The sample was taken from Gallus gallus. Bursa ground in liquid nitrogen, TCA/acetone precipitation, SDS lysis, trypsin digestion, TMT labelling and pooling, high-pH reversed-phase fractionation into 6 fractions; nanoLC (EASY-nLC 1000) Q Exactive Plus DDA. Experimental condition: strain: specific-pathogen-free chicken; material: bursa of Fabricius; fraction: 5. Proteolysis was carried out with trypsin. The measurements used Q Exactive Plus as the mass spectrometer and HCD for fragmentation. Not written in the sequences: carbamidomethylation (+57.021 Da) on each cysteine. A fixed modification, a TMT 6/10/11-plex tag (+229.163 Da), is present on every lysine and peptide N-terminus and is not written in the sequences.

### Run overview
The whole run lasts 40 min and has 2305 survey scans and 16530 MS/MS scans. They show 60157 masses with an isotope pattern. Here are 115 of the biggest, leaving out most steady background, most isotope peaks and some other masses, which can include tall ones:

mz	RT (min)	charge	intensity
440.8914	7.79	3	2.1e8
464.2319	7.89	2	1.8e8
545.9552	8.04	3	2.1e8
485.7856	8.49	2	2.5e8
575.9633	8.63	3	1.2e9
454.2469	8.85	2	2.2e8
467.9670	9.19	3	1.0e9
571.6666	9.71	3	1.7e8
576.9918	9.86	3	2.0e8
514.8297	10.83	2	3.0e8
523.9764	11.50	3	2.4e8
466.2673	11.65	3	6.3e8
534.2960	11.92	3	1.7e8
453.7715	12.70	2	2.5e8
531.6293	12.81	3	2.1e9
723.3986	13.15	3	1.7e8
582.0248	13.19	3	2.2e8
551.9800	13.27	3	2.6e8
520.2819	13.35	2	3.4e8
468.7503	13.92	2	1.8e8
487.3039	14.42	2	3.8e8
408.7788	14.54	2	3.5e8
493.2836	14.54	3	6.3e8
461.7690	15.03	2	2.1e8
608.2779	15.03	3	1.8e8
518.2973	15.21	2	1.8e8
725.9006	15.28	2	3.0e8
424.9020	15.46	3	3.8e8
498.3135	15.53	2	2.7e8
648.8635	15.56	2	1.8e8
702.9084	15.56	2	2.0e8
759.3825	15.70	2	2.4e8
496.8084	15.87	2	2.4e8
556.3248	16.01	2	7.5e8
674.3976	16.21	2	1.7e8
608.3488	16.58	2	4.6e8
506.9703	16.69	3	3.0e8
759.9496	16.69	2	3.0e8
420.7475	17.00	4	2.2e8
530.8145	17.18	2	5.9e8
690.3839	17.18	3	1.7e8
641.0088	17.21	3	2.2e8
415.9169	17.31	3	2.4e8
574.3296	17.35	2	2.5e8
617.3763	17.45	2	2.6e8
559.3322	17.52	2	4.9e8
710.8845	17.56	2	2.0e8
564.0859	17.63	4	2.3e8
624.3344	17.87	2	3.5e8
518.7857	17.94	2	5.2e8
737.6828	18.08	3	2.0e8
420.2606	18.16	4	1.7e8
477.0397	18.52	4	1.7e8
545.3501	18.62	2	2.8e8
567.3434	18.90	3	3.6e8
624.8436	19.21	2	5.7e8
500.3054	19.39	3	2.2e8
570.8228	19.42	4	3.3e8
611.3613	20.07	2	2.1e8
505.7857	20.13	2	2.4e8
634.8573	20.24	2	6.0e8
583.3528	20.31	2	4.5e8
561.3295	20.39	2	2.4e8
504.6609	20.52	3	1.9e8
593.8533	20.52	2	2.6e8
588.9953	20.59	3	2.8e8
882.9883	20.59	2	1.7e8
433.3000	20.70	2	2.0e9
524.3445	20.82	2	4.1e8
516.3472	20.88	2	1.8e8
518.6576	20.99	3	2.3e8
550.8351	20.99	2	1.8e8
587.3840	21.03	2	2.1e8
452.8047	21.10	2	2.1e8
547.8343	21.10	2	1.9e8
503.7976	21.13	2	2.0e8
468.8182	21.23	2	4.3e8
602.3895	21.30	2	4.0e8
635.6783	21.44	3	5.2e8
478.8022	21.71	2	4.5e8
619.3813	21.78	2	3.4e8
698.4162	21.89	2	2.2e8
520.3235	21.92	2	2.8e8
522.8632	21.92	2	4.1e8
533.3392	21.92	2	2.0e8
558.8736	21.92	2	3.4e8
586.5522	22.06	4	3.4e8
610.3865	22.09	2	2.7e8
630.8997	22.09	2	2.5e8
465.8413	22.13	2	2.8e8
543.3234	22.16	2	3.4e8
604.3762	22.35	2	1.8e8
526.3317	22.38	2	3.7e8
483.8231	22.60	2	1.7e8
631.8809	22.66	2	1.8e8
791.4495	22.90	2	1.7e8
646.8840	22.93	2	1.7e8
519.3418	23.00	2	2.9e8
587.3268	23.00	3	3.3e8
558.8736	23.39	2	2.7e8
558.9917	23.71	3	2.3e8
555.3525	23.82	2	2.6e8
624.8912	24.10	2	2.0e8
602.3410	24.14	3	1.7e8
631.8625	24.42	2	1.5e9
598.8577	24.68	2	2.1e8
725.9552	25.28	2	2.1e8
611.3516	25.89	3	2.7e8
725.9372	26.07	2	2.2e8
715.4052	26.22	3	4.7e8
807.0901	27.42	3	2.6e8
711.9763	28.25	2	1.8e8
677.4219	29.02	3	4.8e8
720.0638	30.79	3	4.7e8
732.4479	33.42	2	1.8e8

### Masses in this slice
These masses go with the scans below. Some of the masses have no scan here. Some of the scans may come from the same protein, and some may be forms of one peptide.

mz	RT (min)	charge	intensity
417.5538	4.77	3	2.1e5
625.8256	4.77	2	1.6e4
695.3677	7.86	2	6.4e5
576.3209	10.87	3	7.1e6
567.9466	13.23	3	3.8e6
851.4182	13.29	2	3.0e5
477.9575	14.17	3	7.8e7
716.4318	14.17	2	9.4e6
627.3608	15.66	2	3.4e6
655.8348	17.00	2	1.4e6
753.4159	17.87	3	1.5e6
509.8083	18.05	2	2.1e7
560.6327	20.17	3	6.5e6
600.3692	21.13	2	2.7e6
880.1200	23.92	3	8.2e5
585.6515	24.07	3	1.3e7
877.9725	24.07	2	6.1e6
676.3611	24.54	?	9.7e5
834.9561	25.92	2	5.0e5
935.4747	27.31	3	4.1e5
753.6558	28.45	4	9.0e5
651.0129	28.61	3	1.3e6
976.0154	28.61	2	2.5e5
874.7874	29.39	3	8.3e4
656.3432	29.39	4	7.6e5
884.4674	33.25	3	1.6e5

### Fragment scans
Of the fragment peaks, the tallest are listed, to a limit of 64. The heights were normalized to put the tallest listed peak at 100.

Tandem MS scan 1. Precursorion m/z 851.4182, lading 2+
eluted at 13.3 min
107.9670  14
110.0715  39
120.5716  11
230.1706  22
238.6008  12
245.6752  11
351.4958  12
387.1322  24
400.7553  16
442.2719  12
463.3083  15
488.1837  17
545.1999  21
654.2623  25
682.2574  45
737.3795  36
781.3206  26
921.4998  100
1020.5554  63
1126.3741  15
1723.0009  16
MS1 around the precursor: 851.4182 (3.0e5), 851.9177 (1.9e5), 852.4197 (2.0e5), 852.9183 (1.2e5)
Annotated peaks: 230.1706 tag ion, 737.3795 b4, 781.3206 y6, 921.4998 b6
Best candidate: CFTVLACSFPDR [tentative]
From: Maestro heat like repeat family member 1 (LOC101749352, A0A8V0YAY2), if the peptide is right

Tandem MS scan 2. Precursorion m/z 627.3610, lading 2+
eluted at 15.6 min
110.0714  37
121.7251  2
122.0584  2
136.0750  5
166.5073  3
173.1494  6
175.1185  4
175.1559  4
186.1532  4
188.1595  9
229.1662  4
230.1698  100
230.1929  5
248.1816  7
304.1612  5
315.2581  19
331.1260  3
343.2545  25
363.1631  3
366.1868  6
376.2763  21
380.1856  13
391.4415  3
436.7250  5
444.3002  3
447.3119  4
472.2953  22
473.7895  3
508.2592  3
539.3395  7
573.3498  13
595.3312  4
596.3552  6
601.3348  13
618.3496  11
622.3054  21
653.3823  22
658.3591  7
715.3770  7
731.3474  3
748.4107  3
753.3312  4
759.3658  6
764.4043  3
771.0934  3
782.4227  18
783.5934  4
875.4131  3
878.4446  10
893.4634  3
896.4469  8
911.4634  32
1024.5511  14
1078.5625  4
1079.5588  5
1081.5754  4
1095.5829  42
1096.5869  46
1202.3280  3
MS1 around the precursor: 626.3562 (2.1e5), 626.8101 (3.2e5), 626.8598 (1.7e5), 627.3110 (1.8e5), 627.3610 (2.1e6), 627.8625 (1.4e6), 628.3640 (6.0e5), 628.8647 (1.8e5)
Annotated peaks: 136.0750 immonium Y, 230.1698 tag ion, 315.2581 a1, 343.2545 b1, 376.2763 y1, 444.3002 a2, 472.2953 b2, 539.3395 y2, 573.3498 a3, 596.3552 y3, 601.3348 b3, 618.3496 p-H2O²⁺, 653.3823 y4, 658.3591 b4, 715.3770 b5, 764.4043 y5-H2O, 782.4227 y5, 878.4446 b6, 893.4634 y6-H2O, 911.4634 y6
Best candidate: IEEGGYK [firm]
From: NAD-capped RNA hydrolase NUDT12 (NUDT12, E1C2E5)

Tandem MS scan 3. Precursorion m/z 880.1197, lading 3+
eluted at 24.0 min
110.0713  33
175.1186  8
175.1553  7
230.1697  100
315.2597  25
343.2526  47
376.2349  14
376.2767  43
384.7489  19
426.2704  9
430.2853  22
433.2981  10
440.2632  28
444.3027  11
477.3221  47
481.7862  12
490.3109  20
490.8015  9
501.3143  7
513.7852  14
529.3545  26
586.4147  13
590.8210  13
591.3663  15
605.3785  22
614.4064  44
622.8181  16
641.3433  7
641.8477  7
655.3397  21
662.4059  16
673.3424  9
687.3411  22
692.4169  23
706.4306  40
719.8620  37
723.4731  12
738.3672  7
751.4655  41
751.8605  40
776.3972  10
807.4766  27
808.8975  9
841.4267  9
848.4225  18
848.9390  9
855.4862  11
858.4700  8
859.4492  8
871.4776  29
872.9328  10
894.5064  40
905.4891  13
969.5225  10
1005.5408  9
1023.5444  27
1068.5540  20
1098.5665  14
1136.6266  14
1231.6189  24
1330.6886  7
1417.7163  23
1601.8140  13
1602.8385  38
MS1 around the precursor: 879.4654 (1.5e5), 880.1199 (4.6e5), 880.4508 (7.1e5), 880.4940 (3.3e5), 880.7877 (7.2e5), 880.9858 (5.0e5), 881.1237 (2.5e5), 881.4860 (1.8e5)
Annotated peaks: 110.0713 immonium H, 230.1697 tag ion, 315.2597 a1, 343.2526 b1, 376.2349 b5²⁺, 376.2767 y1, 440.2632 b6²⁺, 444.3027 b2, 477.3221 y2, 501.3143 b3, 513.7852 b7²⁺, 586.4147 a4, 605.3785 y3, 614.4064 b4, 622.8181 b8²⁺, 687.3411 b9²⁺, 706.4306 y4, 723.4731 a5, 751.4655 b5, 751.8605 b10²⁺, 807.4766 y5, 872.9328 b12²⁺, 894.5064 y6, 1005.5408 y7-H2O, 1023.5444 y7, 1136.6266 y8
Best candidate: LTGLHQM(ox)W(diox)EELESTTQTK [good]
From: Spectrin beta chain (SPTBN1, A0A1D5PJY1)

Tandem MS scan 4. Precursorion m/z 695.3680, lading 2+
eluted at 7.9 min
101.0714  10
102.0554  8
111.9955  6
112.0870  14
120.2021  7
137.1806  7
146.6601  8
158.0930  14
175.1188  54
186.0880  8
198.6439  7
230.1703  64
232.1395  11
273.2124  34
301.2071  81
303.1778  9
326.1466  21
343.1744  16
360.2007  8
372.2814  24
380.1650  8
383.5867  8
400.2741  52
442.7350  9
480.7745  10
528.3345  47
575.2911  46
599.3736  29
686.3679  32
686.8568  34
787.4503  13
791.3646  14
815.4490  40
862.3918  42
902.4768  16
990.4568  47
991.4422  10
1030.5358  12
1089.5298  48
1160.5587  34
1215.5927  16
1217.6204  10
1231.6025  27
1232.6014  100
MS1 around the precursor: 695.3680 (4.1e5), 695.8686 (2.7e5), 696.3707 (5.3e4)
Annotated peaks: 101.0714 immonium Q, 102.0554 immonium E, 112.0870 immonium R-NH3, 158.0930 y1-NH3, 175.1188 y1, 186.0880 int. QG, 230.1703 tag ion, 273.2124 a1, 301.2071 b1, 303.1778 y2, 343.1744 y3-NH3, 360.2007 y3, 372.2814 a2, 400.2741 b2, 528.3345 b3, 575.2911 y5, 599.3736 b4, 686.3679 p-H2O²⁺, 686.8568 p-NH3²⁺, 787.4503 a6, 791.3646 y7, 815.4490 b6, 862.3918 y8, 902.4768 b7, 990.4568 y9, 1030.5358 b8, 1089.5298 y10
Best candidate: AVQASESQGQR [firm]
From: Calpain 7 (CAPN7, A0A8V0Z0N6)

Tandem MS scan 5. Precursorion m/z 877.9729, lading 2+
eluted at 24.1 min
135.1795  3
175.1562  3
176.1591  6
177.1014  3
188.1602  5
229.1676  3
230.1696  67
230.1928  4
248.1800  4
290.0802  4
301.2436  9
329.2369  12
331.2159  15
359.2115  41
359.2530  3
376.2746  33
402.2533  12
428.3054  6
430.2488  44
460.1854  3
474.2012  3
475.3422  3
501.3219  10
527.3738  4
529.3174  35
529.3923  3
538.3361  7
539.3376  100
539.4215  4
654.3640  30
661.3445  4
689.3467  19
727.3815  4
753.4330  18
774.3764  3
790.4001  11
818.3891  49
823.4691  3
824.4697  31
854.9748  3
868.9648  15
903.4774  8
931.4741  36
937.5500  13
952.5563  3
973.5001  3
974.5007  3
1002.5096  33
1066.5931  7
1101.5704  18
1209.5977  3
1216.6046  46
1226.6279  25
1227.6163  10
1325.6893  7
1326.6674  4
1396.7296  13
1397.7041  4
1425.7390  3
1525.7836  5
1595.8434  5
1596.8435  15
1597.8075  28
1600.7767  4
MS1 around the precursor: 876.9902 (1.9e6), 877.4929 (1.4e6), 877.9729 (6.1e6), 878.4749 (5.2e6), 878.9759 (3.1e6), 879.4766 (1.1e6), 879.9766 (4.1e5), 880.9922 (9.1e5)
Annotated peaks: 230.1696 tag ion, 290.0802 int. CE, 331.2159 a1, 359.2115 b1, 376.2746 y1, 402.2533 a2, 430.2488 b2, 460.1854 int. AVCE, 474.2012 int. CEIA, 501.3219 a3, 529.3174 b3, 539.3376 y2, 654.3640 y3, 689.3467 b4, 753.4330 y4, 818.3891 b5, 824.4697 y5, 868.9648 p-H2O²⁺, 903.4774 a6, 931.4741 b6, 937.5500 y6, 1002.5096 b7, 1066.5931 y7, 1101.5704 b8, 1209.5977 y8-NH3, 1216.6046 b9, 1226.6279 y8, 1325.6893 y9, 1396.7296 y10
Best candidate: EAVCEIAVDYK [firm]
From: Spectrin beta chain (SPTBN1, A0A1D5PJY1)

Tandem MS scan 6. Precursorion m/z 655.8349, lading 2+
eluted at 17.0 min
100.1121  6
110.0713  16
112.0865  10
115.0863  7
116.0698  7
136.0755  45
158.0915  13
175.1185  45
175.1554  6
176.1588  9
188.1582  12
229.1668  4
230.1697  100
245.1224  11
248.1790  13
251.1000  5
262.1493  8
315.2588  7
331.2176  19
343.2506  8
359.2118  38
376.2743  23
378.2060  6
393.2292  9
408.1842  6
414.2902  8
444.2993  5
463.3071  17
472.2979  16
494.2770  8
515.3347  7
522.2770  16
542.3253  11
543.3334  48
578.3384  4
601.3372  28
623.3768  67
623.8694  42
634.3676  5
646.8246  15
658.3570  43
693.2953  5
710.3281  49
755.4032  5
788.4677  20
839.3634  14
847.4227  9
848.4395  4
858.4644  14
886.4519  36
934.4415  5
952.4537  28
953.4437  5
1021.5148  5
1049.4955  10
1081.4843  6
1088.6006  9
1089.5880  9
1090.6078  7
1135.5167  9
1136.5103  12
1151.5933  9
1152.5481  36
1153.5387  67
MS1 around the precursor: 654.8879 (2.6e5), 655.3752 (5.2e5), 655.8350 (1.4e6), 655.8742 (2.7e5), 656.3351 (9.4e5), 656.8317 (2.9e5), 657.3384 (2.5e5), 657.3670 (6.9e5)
Annotated peaks: 112.0865 immonium R-NH3, 136.0755 immonium Y, 158.0915 y1-NH3, 175.1185 y1, 230.1697 tag ion, 245.1224 y2-NH3, 262.1493 y2, 331.2176 a1, 359.2118 b1, 408.1842 y3-NH3, 444.2993 a2, 472.2979 b2, 601.3372 b3, 646.8246 p-H2O²⁺, 658.3570 b4, 693.2953 y6-NH3, 710.3281 y6, 755.4032 b5, 839.3634 y7, 886.4519 b6, 934.4415 y8-H2O, 952.4537 y8
Best candidate: ELEGPMYSR [firm]
From: SLIT-ROBO Rho GTPase-activating protein 2 (SRGAP2, A0A8V1ACI3)

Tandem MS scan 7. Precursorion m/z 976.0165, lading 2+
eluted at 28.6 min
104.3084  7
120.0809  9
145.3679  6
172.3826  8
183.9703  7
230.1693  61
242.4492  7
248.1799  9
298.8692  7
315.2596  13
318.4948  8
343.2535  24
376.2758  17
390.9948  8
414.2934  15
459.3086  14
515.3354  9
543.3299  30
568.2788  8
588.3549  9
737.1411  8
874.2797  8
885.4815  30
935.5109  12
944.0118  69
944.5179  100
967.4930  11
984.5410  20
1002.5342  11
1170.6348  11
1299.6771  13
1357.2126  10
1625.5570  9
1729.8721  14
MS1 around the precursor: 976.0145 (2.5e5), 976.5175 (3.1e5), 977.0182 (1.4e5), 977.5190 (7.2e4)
Annotated peaks: 230.1693 tag ion, 315.2596 a1, 343.2535 b1, 376.2758 y1, 414.2934 b2, 515.3354 a3, 543.3299 b3, 588.3549 y3-CH4SO, 885.4815 b6, 944.0118 p-CH4SO²⁺, 944.5179 p-CH4SO²⁺ isotope, 967.4930 y5, 984.5410 b7, 1170.6348 b8, 1299.6771 b9
Best candidate: LAEINDVWEEM(ox)K [firm]
From: Spectrin beta chain (SPTBN1, A0A1D5PJY1)

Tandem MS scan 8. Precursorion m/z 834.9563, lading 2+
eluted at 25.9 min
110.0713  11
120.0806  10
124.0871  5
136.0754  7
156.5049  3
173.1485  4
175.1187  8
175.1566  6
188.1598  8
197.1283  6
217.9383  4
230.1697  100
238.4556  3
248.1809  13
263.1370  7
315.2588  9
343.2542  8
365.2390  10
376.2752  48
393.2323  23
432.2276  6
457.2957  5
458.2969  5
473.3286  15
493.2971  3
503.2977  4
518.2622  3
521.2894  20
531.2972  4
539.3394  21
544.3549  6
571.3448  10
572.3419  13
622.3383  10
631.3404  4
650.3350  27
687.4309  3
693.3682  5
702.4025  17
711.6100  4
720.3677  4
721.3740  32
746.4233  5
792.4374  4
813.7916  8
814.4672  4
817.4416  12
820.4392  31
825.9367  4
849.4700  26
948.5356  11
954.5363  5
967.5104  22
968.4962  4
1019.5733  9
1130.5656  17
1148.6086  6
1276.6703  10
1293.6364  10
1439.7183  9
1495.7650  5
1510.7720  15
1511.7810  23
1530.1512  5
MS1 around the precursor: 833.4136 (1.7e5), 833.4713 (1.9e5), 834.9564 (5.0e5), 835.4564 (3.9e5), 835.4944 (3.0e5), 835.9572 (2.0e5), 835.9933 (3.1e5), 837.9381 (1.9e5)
Annotated peaks: 120.0806 immonium F, 136.0754 immonium Y, 230.1697 tag ion, 365.2390 a1, 376.2752 y1, 393.2323 b1, 493.2971 a2, 521.2894 b2, 539.3394 y2, 622.3383 a3, 650.3350 b3, 702.4025 y3, 721.3740 b4, 820.4392 b5, 849.4700 y4, 948.5356 y5, 967.5104 b6, 1019.5733 y6, 1130.5656 b7, 1148.6086 y7, 1276.6703 y8, 1293.6364 b8
Best candidate: YQEAVFYYK [firm]
From: Calpain 7 (CAPN7, A0A8V0Z0N6)

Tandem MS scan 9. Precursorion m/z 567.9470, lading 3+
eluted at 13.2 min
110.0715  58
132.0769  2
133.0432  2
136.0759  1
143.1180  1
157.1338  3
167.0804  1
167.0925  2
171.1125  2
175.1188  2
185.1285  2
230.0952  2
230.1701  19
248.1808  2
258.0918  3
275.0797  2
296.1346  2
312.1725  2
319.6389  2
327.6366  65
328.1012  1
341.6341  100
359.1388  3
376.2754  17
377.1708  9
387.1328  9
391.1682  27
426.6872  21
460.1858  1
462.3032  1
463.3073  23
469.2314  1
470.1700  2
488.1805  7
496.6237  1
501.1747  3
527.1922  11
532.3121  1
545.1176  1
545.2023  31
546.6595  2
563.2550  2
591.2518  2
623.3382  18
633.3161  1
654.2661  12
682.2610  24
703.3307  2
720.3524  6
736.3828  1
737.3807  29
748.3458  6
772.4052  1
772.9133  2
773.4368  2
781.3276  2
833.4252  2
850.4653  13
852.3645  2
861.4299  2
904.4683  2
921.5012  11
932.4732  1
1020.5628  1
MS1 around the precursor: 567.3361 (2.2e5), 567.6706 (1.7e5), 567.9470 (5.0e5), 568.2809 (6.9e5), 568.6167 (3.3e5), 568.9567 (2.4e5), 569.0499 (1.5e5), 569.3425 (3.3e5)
Annotated peaks: 133.0432 immonium C(cam), 175.1188 y1, 230.1701 tag ion, 391.1682 y6²⁺, 426.6872 y7²⁺, 737.3807 b4, 781.3276 y6, 850.4653 b5, 852.3645 y7, 921.5012 b6
Best candidate: CFTVLACSFPDR [fair]
From: Maestro heat like repeat family member 1 (LOC101749352, A0A8V0YAY2), if the peptide is right

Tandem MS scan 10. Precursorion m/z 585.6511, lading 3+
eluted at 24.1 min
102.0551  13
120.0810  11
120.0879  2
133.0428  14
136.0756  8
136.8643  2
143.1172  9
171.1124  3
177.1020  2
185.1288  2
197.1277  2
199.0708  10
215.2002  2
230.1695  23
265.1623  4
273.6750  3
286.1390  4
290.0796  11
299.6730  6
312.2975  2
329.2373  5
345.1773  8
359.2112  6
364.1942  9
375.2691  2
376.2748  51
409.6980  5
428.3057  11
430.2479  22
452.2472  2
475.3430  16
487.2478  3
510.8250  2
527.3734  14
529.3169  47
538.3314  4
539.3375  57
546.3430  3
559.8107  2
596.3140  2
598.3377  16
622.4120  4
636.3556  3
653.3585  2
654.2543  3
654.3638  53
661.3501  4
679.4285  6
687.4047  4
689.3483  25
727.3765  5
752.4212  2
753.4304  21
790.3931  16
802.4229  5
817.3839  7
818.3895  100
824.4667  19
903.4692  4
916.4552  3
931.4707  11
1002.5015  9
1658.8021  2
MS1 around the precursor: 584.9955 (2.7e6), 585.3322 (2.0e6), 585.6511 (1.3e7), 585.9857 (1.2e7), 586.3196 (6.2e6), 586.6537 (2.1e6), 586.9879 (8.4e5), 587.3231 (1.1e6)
Same neutral mass as scan 5, at another charge and at about the same time. Shared peaks include that scan's b5, b6, b7, y1, y2, y3, y4 and y5.
Annotated peaks: 102.0551 immonium E, 133.0428 immonium C(cam), 136.0756 immonium Y, 143.1172 int. AV-CO, 171.1124 int. AV, 185.1288 int. IA, 230.1695 tag ion, 286.1390 int. AVD, 290.0796 int. CE, 359.2112 b1, 376.2748 y1, 430.2479 b2, 529.3169 b3, 539.3375 y2, 636.3556 y3-H2O, 654.3638 y3, 661.3501 a4, 689.3483 b4, 753.4304 y4, 790.3931 a5, 818.3895 b5, 824.4667 y5, 931.4707 b6, 1002.5015 b7
Best candidate: EAVCEIAVDYK [firm]
From: Spectrin beta chain (SPTBN1, A0A1D5PJY1)

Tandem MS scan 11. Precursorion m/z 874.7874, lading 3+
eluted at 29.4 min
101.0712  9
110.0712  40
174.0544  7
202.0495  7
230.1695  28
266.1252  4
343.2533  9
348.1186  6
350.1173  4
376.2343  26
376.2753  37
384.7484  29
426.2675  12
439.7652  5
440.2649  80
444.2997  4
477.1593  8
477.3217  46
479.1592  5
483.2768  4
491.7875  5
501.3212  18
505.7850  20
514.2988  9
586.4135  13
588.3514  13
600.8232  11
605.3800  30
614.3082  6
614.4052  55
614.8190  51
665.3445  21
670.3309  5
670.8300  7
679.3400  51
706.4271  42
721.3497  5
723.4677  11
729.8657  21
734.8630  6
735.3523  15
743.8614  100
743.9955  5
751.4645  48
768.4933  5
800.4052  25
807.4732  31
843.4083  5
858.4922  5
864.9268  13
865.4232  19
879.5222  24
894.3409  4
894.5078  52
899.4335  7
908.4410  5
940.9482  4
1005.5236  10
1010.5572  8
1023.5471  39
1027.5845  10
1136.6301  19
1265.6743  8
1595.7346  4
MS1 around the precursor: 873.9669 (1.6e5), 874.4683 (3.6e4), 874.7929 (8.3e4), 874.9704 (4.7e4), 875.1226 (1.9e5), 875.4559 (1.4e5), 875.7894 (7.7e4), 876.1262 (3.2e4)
Relative to scan 3, the neutral mass is about 16.00 Da lighter. Recurring here: scan 3's y1, y2, y3, y4, y5, y6, y7 and y8. Shifted by that mass, divided by the ion's charge: that scan's b7²⁺ to 505.7850, b8²⁺ to 614.8190, b9²⁺ to 679.3400, b10²⁺ to 743.8614, b12²⁺ to 864.9268.
Annotated peaks: 101.0712 immonium Q, 110.0712 immonium H, 230.1695 tag ion, 266.1252 int. HQ, 343.2533 b1, 348.1186 int. W(diox)E, 350.1173 int. MW(diox), 376.2343 b5²⁺, 376.2753 y1, 440.2649 b6²⁺, 444.2997 b2, 477.1593 int. W(diox)EE, 477.3217 y2, 479.1592 int. MW(diox)E, 501.3212 b3, 505.7850 b7²⁺, 586.4135 a4, 588.3514 y3-NH3, 605.3800 y3, 614.4052 b4, 614.8190 b8²⁺, 670.3309 b9-H2O²⁺, 670.8300 b9-NH3²⁺, 679.3400 b9²⁺, 706.4271 y4, 723.4677 a5, 734.8630 b10-H2O²⁺, 735.3523 b10-NH3²⁺, 743.8614 b10²⁺, 751.4645 b5, 800.4052 b11²⁺, 807.4732 y5, 864.9268 b12²⁺, 865.4232 b12²⁺ isotope, 879.5222 b6, 894.5078 y6, 899.4335 b13-H2O²⁺, 908.4410 b13²⁺, 1010.5572 b7, 1023.5471 y7, 1136.6301 y8, 1265.6743 y9
Best candidate: LTGLHQMW(diox)EELESTTQTK [good]
From: Spectrin beta chain (SPTBN1, A0A1D5PJY1)

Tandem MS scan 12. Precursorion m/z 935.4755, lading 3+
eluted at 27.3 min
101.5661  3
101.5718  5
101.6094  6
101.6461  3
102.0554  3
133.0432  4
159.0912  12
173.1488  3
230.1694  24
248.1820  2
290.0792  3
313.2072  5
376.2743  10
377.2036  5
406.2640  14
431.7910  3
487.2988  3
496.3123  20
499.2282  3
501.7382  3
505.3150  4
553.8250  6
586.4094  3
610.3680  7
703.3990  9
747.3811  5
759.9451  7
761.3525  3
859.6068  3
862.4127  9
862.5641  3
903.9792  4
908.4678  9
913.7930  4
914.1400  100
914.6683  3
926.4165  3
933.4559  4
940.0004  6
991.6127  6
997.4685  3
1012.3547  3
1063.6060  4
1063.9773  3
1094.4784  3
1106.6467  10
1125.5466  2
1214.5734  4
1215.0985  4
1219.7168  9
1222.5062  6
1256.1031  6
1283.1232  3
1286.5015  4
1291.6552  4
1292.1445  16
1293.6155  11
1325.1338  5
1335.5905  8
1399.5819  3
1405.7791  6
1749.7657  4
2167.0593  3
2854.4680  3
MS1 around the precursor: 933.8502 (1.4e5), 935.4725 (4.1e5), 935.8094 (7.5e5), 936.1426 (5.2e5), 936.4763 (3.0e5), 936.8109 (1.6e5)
Annotated peaks: 102.0554 immonium E, 133.0432 immonium C(cam), 159.0912 immonium W, 230.1694 tag ion, 376.2743 y1, 377.2036 b1, 431.7910 y3²⁺, 487.2988 y2-H2O, 496.3123 y4²⁺, 505.3150 y2, 553.8250 y5²⁺, 610.3680 y6²⁺, 703.3990 y7²⁺, 747.3811 b5-CH4SO, 759.9451 y8²⁺, 862.4127 b6-CH4SO, 862.5641 y3, 914.1400 p-CH4SO³⁺, 926.4165 b6, 940.0004 y11²⁺, 991.6127 y4, 997.4685 b7, 1106.6467 y5, 1219.7168 y6, 1286.5015 b9, 1399.5819 b10, 1405.7791 y7
Best candidate: M(ox)FSEADACELWIDEKEK [firm]
From: Spectrin beta chain (SPTBN1, A0A1D5PJY1)

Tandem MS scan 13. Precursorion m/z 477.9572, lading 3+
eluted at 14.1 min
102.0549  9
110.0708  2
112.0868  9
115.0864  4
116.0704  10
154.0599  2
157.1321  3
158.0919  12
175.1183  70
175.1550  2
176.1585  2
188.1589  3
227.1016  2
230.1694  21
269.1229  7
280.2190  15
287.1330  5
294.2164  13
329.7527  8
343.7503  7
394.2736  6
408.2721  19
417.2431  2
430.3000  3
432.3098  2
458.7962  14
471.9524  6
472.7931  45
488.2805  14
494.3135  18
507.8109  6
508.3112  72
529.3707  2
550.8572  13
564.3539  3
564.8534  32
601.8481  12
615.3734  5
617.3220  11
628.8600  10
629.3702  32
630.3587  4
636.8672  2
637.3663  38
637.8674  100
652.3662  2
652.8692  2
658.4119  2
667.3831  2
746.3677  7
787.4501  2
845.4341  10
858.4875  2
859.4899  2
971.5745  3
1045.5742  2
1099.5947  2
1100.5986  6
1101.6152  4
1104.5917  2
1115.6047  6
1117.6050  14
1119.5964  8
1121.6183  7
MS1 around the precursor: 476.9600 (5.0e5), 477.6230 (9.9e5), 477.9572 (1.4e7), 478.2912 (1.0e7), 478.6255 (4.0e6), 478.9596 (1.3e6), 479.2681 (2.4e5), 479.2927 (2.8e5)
Annotated peaks: 102.0549 immonium E, 112.0868 immonium R-NH3, 158.0919 y1-NH3, 175.1183 y1, 230.1694 tag ion, 287.1330 y2-NH3, 294.2164 b1²⁺, 408.2721 b3²⁺, 417.2431 y3, 471.9524 p-H2O³⁺, 472.7931 b4²⁺, 488.2805 y4, 508.3112 b5²⁺, 564.8534 b6²⁺, 617.3220 y5, 629.3702 b7²⁺, 845.4341 y7
Best candidate: KDIEALER [firm]
From: Reverse transcriptase domain-containing protein (A0A8V0YG44)

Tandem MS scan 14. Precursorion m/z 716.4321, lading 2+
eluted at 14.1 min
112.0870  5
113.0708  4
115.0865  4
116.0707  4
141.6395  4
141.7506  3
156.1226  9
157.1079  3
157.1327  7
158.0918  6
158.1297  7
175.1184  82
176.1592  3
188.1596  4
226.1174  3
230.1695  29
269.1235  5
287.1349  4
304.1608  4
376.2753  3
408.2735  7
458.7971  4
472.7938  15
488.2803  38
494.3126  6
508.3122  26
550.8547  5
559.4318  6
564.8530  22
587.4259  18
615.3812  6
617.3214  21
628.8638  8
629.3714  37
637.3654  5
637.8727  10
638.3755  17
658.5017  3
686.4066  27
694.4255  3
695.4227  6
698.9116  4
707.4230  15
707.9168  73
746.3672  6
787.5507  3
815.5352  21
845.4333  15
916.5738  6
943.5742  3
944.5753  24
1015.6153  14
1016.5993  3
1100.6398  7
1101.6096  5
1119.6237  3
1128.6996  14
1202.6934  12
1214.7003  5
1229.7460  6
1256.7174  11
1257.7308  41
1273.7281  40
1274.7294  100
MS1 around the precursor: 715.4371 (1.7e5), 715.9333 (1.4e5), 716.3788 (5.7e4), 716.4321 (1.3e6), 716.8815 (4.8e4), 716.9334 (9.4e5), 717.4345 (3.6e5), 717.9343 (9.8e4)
The same neutral mass as scan 13, at another charge and at about the same time. The peaks in common include that scan's b4²⁺, b5²⁺, b6²⁺, b7²⁺, y1, y4, y5 and y7.
Annotated peaks: 112.0870 immonium R-NH3, 157.1079 y1-H2O, 158.0918 y1-NH3, 175.1184 y1, 230.1695 tag ion, 287.1349 y2-NH3, 304.1608 y2, 472.7938 b4²⁺, 488.2803 y4, 508.3122 b5²⁺, 559.4318 a1, 564.8530 b6²⁺, 587.4259 b1, 617.3214 y5, 629.3714 b7²⁺, 707.4230 p-H2O²⁺, 707.9168 p-NH3²⁺, 815.5352 b3, 845.4333 y7, 944.5753 b4, 1015.6153 b5, 1128.6996 b6, 1229.7460 a7, 1257.7308 b7
Best candidate: KDIEALER [firm]
From: Reverse transcriptase domain-containing protein (A0A8V0YG44)

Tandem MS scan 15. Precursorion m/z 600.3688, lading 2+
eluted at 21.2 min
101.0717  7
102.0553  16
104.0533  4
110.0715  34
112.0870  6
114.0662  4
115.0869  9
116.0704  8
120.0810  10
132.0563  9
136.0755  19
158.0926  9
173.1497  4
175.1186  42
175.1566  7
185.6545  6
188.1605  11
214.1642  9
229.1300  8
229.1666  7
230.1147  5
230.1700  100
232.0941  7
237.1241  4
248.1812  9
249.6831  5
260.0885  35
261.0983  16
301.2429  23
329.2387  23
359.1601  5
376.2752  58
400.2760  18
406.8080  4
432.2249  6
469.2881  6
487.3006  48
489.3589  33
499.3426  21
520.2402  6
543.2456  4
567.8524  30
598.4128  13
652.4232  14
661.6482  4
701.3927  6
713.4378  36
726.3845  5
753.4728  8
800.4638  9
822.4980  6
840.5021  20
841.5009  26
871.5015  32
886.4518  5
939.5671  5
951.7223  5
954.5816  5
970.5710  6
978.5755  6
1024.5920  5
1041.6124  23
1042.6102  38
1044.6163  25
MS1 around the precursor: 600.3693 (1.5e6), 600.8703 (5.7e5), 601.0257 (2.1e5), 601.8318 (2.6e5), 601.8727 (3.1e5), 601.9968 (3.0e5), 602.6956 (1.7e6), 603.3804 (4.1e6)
Annotated peaks: 101.0717 immonium Q, 112.0870 immonium R-NH3, 158.0926 y1-NH3, 175.1186 y1, 229.1300 y2-NH3, 230.1700 tag ion, 301.2429 a1, 329.2387 b1, 400.2760 b2, 469.2881 y4-H2O, 487.3006 y4, 499.3426 b3, 598.4128 b4, 701.3927 y6, 713.4378 b5, 800.4638 y7, 841.5009 b6, 871.5015 y8, 954.5816 b7
Best candidate: VAVVN(deam)QIAR [firm]
From: Spectrin beta chain (SPTBN1, A0A1D5PJY1)

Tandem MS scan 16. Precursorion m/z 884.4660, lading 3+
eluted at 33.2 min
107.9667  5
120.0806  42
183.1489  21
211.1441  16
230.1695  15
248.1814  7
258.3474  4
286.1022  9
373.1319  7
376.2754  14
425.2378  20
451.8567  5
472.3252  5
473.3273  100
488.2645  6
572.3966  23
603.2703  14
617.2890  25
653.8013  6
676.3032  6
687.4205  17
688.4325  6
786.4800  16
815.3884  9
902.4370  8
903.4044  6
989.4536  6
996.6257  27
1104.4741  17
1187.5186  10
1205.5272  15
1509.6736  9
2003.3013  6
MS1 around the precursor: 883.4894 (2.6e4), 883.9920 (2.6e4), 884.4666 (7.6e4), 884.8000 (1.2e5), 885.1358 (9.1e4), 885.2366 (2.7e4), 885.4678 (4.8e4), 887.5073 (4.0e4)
Annotated peaks: 120.0806 immonium F, 183.1489 int. PI-CO, 211.1441 int. PI, 230.1695 tag ion, 376.2754 y1, 425.2378 int. PIVD, 473.3273 y2, 488.2645 b2, 572.3966 y3, 617.2890 b3, 687.4205 y4, 786.4800 y5, 815.3884 b5, 902.4370 b6, 989.4536 b7, 996.6257 y7, 1104.4741 b8, 1187.5186 b9-H2O, 1205.5272 b9
Best candidate: EEEPTSSDTFVGFPIVDVPK [firm]
From: PHD finger protein 20-like protein 1 (PHF20L1, Q5F3G6)

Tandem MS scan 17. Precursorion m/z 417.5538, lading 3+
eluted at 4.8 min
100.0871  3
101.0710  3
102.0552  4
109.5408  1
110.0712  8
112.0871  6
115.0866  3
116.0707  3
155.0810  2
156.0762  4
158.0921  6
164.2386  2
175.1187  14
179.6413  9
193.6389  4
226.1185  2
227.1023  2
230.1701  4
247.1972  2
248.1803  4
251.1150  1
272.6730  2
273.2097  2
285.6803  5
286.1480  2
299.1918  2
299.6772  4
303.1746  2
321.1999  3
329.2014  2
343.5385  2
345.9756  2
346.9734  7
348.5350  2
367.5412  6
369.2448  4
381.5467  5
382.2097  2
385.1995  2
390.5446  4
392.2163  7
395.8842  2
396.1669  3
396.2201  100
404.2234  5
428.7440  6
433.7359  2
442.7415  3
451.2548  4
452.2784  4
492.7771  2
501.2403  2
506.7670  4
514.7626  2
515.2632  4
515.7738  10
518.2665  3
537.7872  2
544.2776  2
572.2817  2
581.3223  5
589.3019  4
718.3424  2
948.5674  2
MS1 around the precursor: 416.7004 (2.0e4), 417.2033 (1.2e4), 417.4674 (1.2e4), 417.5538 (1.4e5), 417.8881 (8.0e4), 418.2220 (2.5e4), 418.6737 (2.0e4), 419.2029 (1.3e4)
Annotated peaks: 101.0710 immonium Q, 102.0552 immonium E, 112.0871 immonium R-NH3, 158.0921 y1-NH3, 175.1187 y1, 193.6389 b1²⁺, 230.1701 tag ion, 286.1480 y2-NH3, 303.1746 y2, 396.2201 p-CH4SO³⁺, 404.2234 y3, 501.2403 y4-NH3, 518.2665 y4, 572.2817 y5-NH3, 589.3019 y5, 718.3424 y6
Best candidate: RM(ox)EANTQR [good]
From: Ribosomal protein S6 kinase alpha-5 (RPS6KA5, Q5F3L1)

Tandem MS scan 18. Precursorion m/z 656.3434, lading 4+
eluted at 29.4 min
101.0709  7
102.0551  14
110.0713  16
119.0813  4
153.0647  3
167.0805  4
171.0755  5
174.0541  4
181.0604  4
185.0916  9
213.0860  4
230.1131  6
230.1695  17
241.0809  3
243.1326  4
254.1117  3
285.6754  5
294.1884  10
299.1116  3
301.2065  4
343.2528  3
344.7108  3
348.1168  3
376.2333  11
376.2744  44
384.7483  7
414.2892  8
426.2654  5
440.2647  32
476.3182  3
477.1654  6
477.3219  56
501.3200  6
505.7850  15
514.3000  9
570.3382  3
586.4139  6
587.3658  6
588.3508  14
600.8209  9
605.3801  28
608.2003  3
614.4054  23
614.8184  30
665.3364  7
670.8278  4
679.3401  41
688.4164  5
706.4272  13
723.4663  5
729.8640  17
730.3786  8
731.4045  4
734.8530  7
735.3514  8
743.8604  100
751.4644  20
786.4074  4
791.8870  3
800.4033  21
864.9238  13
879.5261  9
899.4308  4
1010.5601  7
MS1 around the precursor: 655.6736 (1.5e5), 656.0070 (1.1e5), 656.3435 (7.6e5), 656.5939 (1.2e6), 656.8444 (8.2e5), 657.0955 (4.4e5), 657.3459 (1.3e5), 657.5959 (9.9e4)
Same neutral mass as scan 11, in a different charge state and at about the same time. Shared peaks include scan 11's b9²⁺, b10²⁺, b11²⁺, b12²⁺, y1, y2, y3 and y4.
Annotated peaks: 101.0709 immonium Q, 102.0551 immonium E, 110.0713 immonium H, 230.1131 int. TQ, 230.1695 tag ion, 243.1326 int. EL, 294.1884 y3-H2O²⁺, 343.2528 b1, 344.7108 y4-H2O²⁺, 348.1168 int. W(diox)E, 376.2333 b5²⁺, 376.2744 y1, 440.2647 b6²⁺, 477.3219 y2, 501.3200 b3, 505.7850 b7²⁺, 586.4139 a4, 587.3658 y3-H2O, 588.3508 y3-NH3, 605.3801 y3, 608.2003 int. MW(diox)EE, 614.4054 b4, 614.8184 b8²⁺, 670.8278 b9-NH3²⁺, 679.3401 b9²⁺, 688.4164 y4-H2O, 706.4272 y4, 723.4663 a5, 734.8530 b10-H2O²⁺, 735.3514 b10-NH3²⁺, 743.8604 b10²⁺, 751.4644 b5, 791.8870 b11-NH3²⁺, 800.4033 b11²⁺, 864.9238 b12²⁺, 879.5261 b6, 899.4308 b13-H2O²⁺, 1010.5601 b7
Best candidate: LTGLHQMW(diox)EELESTTQTK [good]
From: Spectrin beta chain (SPTBN1, A0A1D5PJY1)

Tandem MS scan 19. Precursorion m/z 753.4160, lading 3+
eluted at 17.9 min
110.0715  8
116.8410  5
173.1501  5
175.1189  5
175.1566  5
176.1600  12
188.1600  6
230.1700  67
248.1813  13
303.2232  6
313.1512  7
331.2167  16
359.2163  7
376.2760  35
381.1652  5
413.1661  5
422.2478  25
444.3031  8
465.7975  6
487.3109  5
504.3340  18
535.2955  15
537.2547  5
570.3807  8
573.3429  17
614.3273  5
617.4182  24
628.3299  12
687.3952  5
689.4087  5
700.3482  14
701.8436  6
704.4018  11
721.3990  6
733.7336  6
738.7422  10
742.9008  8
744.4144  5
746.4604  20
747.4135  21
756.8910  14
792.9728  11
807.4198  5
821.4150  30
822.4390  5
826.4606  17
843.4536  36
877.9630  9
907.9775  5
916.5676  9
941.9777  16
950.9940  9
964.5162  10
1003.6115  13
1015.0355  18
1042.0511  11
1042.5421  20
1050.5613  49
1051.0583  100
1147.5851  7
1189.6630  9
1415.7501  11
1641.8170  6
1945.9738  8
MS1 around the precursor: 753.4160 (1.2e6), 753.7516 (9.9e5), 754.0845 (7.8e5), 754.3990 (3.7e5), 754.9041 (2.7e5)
Annotated peaks: 230.1700 tag ion, 303.2232 a1, 331.2167 b1, 376.2760 y1, 413.1661 int. PEGE, 422.2478 b5²⁺, 444.3031 b2, 487.3109 y2-NH3, 504.3340 y2, 535.2955 b7²⁺, 573.3429 b3, 617.4182 y3, 628.3299 b9²⁺, 687.3952 b4, 700.3482 b11²⁺, 746.4604 y4, 747.4135 p-H2O³⁺, 756.8910 b12²⁺, 821.4150 b13²⁺, 826.4606 b5-NH3, 843.4536 y13²⁺, 877.9630 b14²⁺, 907.9775 y14²⁺, 916.5676 y6, 941.9777 b15²⁺, 964.5162 y15²⁺, 1003.6115 y7, 1189.6630 y9, 1415.7501 y11, 1641.8170 b13
Best candidate: TIENRPEGESGIELQK [firm]
From: phosphatidylinositol-3,5-bisphosphate 3-phosphatase (MTMR3, A0A8V0X4W3)

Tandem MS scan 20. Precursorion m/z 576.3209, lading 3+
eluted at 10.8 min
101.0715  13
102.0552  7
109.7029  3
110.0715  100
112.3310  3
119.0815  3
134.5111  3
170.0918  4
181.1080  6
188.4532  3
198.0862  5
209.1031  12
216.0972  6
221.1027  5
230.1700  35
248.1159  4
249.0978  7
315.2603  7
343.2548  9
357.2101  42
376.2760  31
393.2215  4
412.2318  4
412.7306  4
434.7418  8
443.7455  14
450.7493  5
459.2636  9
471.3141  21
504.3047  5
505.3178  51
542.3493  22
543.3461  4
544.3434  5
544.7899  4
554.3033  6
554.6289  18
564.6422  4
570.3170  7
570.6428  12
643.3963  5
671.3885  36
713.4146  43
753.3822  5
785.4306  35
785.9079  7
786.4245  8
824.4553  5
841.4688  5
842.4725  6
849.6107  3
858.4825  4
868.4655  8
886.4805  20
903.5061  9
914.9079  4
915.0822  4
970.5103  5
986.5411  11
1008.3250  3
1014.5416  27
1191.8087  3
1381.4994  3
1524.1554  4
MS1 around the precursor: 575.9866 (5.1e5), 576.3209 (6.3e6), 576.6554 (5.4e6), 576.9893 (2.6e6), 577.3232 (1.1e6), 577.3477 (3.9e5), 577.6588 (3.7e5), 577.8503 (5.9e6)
Annotated peaks: 101.0715 immonium Q, 102.0552 immonium E, 110.0715 immonium H, 181.1080 int. HA-CO, 198.0862 int. NT-H2O, 209.1031 int. HA, 216.0972 int. NT, 230.1700 tag ion, 315.2603 a1, 343.2548 b1, 357.2101 y4²⁺, 376.2760 y1, 412.2318 y5-H2O²⁺, 412.7306 y5-NH3²⁺, 471.3141 b2, 505.3178 y2, 542.3493 b3, 570.3170 p-H2O³⁺, 570.6428 p-NH3³⁺, 643.3963 a4, 671.3885 b4, 713.4146 y4, 785.4306 b5, 824.4553 y5-NH3, 841.4688 y5, 842.4725 y5 isotope, 858.4825 a6, 868.4655 b6-H2O, 886.4805 b6, 986.5411 a7, 1014.5416 b7
Best candidate: LQAENTQHAEK [firm]
From: Deoxynucleotidyltransferase terminal interacting protein 2 (DNTTIP2, A0A8V0ZY18)

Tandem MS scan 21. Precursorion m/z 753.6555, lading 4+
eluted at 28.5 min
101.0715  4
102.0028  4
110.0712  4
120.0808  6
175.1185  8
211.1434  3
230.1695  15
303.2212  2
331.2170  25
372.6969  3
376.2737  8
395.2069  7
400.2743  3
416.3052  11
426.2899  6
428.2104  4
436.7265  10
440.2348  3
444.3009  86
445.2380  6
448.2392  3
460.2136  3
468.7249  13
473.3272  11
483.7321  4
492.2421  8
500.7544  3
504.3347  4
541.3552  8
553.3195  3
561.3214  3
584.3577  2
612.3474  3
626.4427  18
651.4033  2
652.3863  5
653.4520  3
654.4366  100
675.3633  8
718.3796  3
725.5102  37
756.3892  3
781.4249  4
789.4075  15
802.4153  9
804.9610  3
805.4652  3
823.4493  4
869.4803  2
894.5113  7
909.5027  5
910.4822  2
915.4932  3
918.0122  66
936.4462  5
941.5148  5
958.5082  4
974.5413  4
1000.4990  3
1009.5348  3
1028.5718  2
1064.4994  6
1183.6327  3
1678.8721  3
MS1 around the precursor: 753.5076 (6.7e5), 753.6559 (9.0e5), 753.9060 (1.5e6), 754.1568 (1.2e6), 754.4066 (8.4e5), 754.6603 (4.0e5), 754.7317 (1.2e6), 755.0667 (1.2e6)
Annotated peaks: 101.0715 immonium Q, 110.0712 immonium H, 175.1185 y1, 230.1695 tag ion, 440.2348 y3, 448.2392 b1, 553.3195 y4, 561.3214 b2, 584.3577 int. PEK, 612.3474 y13³⁺, 652.3863 y5, 675.3633 b3, 781.4249 y6, 789.4075 b4, 804.9610 y11²⁺, 805.4652 y11²⁺ isotope, 869.4803 y12²⁺, 894.5113 y7, 909.5027 y13-NH3²⁺, 918.0122 y13²⁺, 936.4462 b5, 941.5148 int. PEKLED, 1000.4990 b6-CH4SO, 1009.5348 y8, 1064.4994 b6
Best candidate: W(diox)LNNM(ox)QIPEKLEDLEVIQHR [good]
From: Spectrin beta chain (SPTBN1, A0A1D5PJY1)

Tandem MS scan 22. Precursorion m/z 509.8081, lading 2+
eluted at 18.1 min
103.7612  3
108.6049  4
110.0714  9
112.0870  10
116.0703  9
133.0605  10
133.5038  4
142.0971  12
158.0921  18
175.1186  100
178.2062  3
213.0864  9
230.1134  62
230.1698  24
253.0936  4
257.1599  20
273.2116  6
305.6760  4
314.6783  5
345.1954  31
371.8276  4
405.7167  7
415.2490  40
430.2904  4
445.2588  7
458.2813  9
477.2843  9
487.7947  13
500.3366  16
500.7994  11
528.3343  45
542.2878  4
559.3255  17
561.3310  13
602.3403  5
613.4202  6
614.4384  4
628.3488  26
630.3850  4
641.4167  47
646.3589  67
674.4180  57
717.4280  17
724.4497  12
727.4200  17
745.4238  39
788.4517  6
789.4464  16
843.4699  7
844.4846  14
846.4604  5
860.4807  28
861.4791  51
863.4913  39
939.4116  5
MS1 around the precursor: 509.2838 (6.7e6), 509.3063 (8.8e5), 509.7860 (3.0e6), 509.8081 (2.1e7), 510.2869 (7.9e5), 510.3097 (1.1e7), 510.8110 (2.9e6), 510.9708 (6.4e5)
Annotated peaks: 112.0870 immonium R-NH3, 158.0921 y1-NH3, 175.1186 y1, 230.1698 tag ion, 257.1599 y2-NH3, 345.1954 b1, 430.2904 a2, 458.2813 b2, 500.7994 p-H2O²⁺, 559.3255 b3, 561.3310 y5, 628.3488 b4-H2O, 646.3589 b4, 674.4180 y6, 717.4280 a5, 727.4200 b5-H2O, 745.4238 b5, 844.4846 b6
Best candidate: DLTSVVR [firm]
From: Spectrin beta chain (SPTBN1, A0A1D5PJY1)

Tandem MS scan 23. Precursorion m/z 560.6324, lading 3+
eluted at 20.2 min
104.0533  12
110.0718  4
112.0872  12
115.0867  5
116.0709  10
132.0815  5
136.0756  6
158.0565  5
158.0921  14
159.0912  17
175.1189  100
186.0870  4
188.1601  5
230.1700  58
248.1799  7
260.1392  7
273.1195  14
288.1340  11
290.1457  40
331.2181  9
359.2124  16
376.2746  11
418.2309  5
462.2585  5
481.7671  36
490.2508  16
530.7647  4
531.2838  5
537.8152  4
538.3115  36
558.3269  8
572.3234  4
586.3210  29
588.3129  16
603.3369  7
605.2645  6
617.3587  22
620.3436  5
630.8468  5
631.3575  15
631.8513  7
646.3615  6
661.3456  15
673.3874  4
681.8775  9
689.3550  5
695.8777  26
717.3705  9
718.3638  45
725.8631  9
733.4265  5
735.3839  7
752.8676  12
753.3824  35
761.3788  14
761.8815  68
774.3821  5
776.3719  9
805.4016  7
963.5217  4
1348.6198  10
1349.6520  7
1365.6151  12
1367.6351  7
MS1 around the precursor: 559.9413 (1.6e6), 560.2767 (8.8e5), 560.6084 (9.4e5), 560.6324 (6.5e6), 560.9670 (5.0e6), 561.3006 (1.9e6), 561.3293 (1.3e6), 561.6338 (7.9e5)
Annotated peaks: 104.0533 immonium M, 112.0872 immonium R-NH3, 158.0921 y1-NH3, 159.0912 immonium W, 175.1189 y1, 230.1700 tag ion, 273.1195 y2-NH3, 290.1457 y2, 331.2181 a1, 359.2124 b1, 462.2585 a2, 481.7671 y5²⁺, 490.2508 b2, 530.7647 y6-NH3²⁺, 538.3115 b5²⁺, 603.3369 b3, 605.2645 y4, 631.3575 b6²⁺, 661.3456 y8²⁺, 673.3874 int. KWE, 695.8777 b7²⁺, 718.3638 b4, 753.3824 b8²⁺
Best candidate: EMIDKWEDR [firm]
From: Spectrin beta chain (SPTBN1, A0A1D5PJY1)

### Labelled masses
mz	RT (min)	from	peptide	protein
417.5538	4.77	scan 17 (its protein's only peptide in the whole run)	RM(ox)EANTQR	RPS6KA5 (rests on one peptide)
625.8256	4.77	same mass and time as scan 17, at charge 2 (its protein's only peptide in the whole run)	RM(ox)EANTQR	RPS6KA5 (rests on one peptide)
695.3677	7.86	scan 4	AVQASESQGQR	CAPN7
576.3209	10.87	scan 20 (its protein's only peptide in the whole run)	LQAENTQHAEK	DNTTIP2 (rests on one peptide)
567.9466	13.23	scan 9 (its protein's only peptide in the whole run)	CFTVLACSFPDR (uncertain)	Maestro heat like repeat family member 1 (A0A8V0YAY2), if the peptide is right (rests on one peptide)
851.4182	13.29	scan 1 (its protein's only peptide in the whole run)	CFTVLACSFPDR (uncertain)	Maestro heat like repeat family member 1 (A0A8V0YAY2), if the peptide is right (rests on one peptide)
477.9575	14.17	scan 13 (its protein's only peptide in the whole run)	KDIEALER	Reverse transcriptase domain-containing protein (A0A8V0YG44) (rests on one peptide)
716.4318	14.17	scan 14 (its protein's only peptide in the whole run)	KDIEALER	Reverse transcriptase domain-containing protein (A0A8V0YG44) (rests on one peptide)
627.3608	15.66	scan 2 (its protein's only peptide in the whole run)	IEEGGYK	NUDT12 (rests on one peptide)
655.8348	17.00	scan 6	ELEGPMYSR	SRGAP2
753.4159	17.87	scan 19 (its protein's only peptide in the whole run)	TIENRPEGESGIELQK	MTMR3 (rests on one peptide)
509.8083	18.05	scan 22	DLTSVVR	SPTBN1
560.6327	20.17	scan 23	EMIDKWEDR	SPTBN1
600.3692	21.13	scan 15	VAVVN(deam)QIAR	SPTBN1
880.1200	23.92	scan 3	LTGLHQM(ox)W(diox)EELESTTQTK	SPTBN1
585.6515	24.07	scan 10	EAVCEIAVDYK	SPTBN1
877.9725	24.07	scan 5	EAVCEIAVDYK	SPTBN1
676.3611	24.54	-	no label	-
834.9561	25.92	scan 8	YQEAVFYYK	CAPN7
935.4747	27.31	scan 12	M(ox)FSEADACELWIDEKEK	SPTBN1
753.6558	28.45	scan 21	W(diox)LNNM(ox)QIPEKLEDLEVIQHR	SPTBN1
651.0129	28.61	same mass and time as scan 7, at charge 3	LAEINDVWEEM(ox)K	SPTBN1
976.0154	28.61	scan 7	LAEINDVWEEM(ox)K	SPTBN1
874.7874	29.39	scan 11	LTGLHQMW(diox)EELESTTQTK	SPTBN1
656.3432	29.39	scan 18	LTGLHQMW(diox)EELESTTQTK	SPTBN1
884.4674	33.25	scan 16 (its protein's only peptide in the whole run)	EEEPTSSDTFVGFPIVDVPK	PHF20L1 (rests on one peptide)

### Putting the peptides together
- Scans 3, 5, 7, 10, 11, 12, 15, 18, 21, 22 and 23: 8 peptides of Spectrin beta chain (SPTBN1, A0A1D5PJY1). These scans cover residues 669-675, 854-890, 905-913, 1037-1048, 1355-1372, 2000-2008 and 2258-2268 of its 2362 residues.
- Scans 4 and 8: 2 peptides of Calpain 7 (CAPN7, A0A8V0Z0N6). These scans cover residues 26-34 and 193-203 of its 813 residues.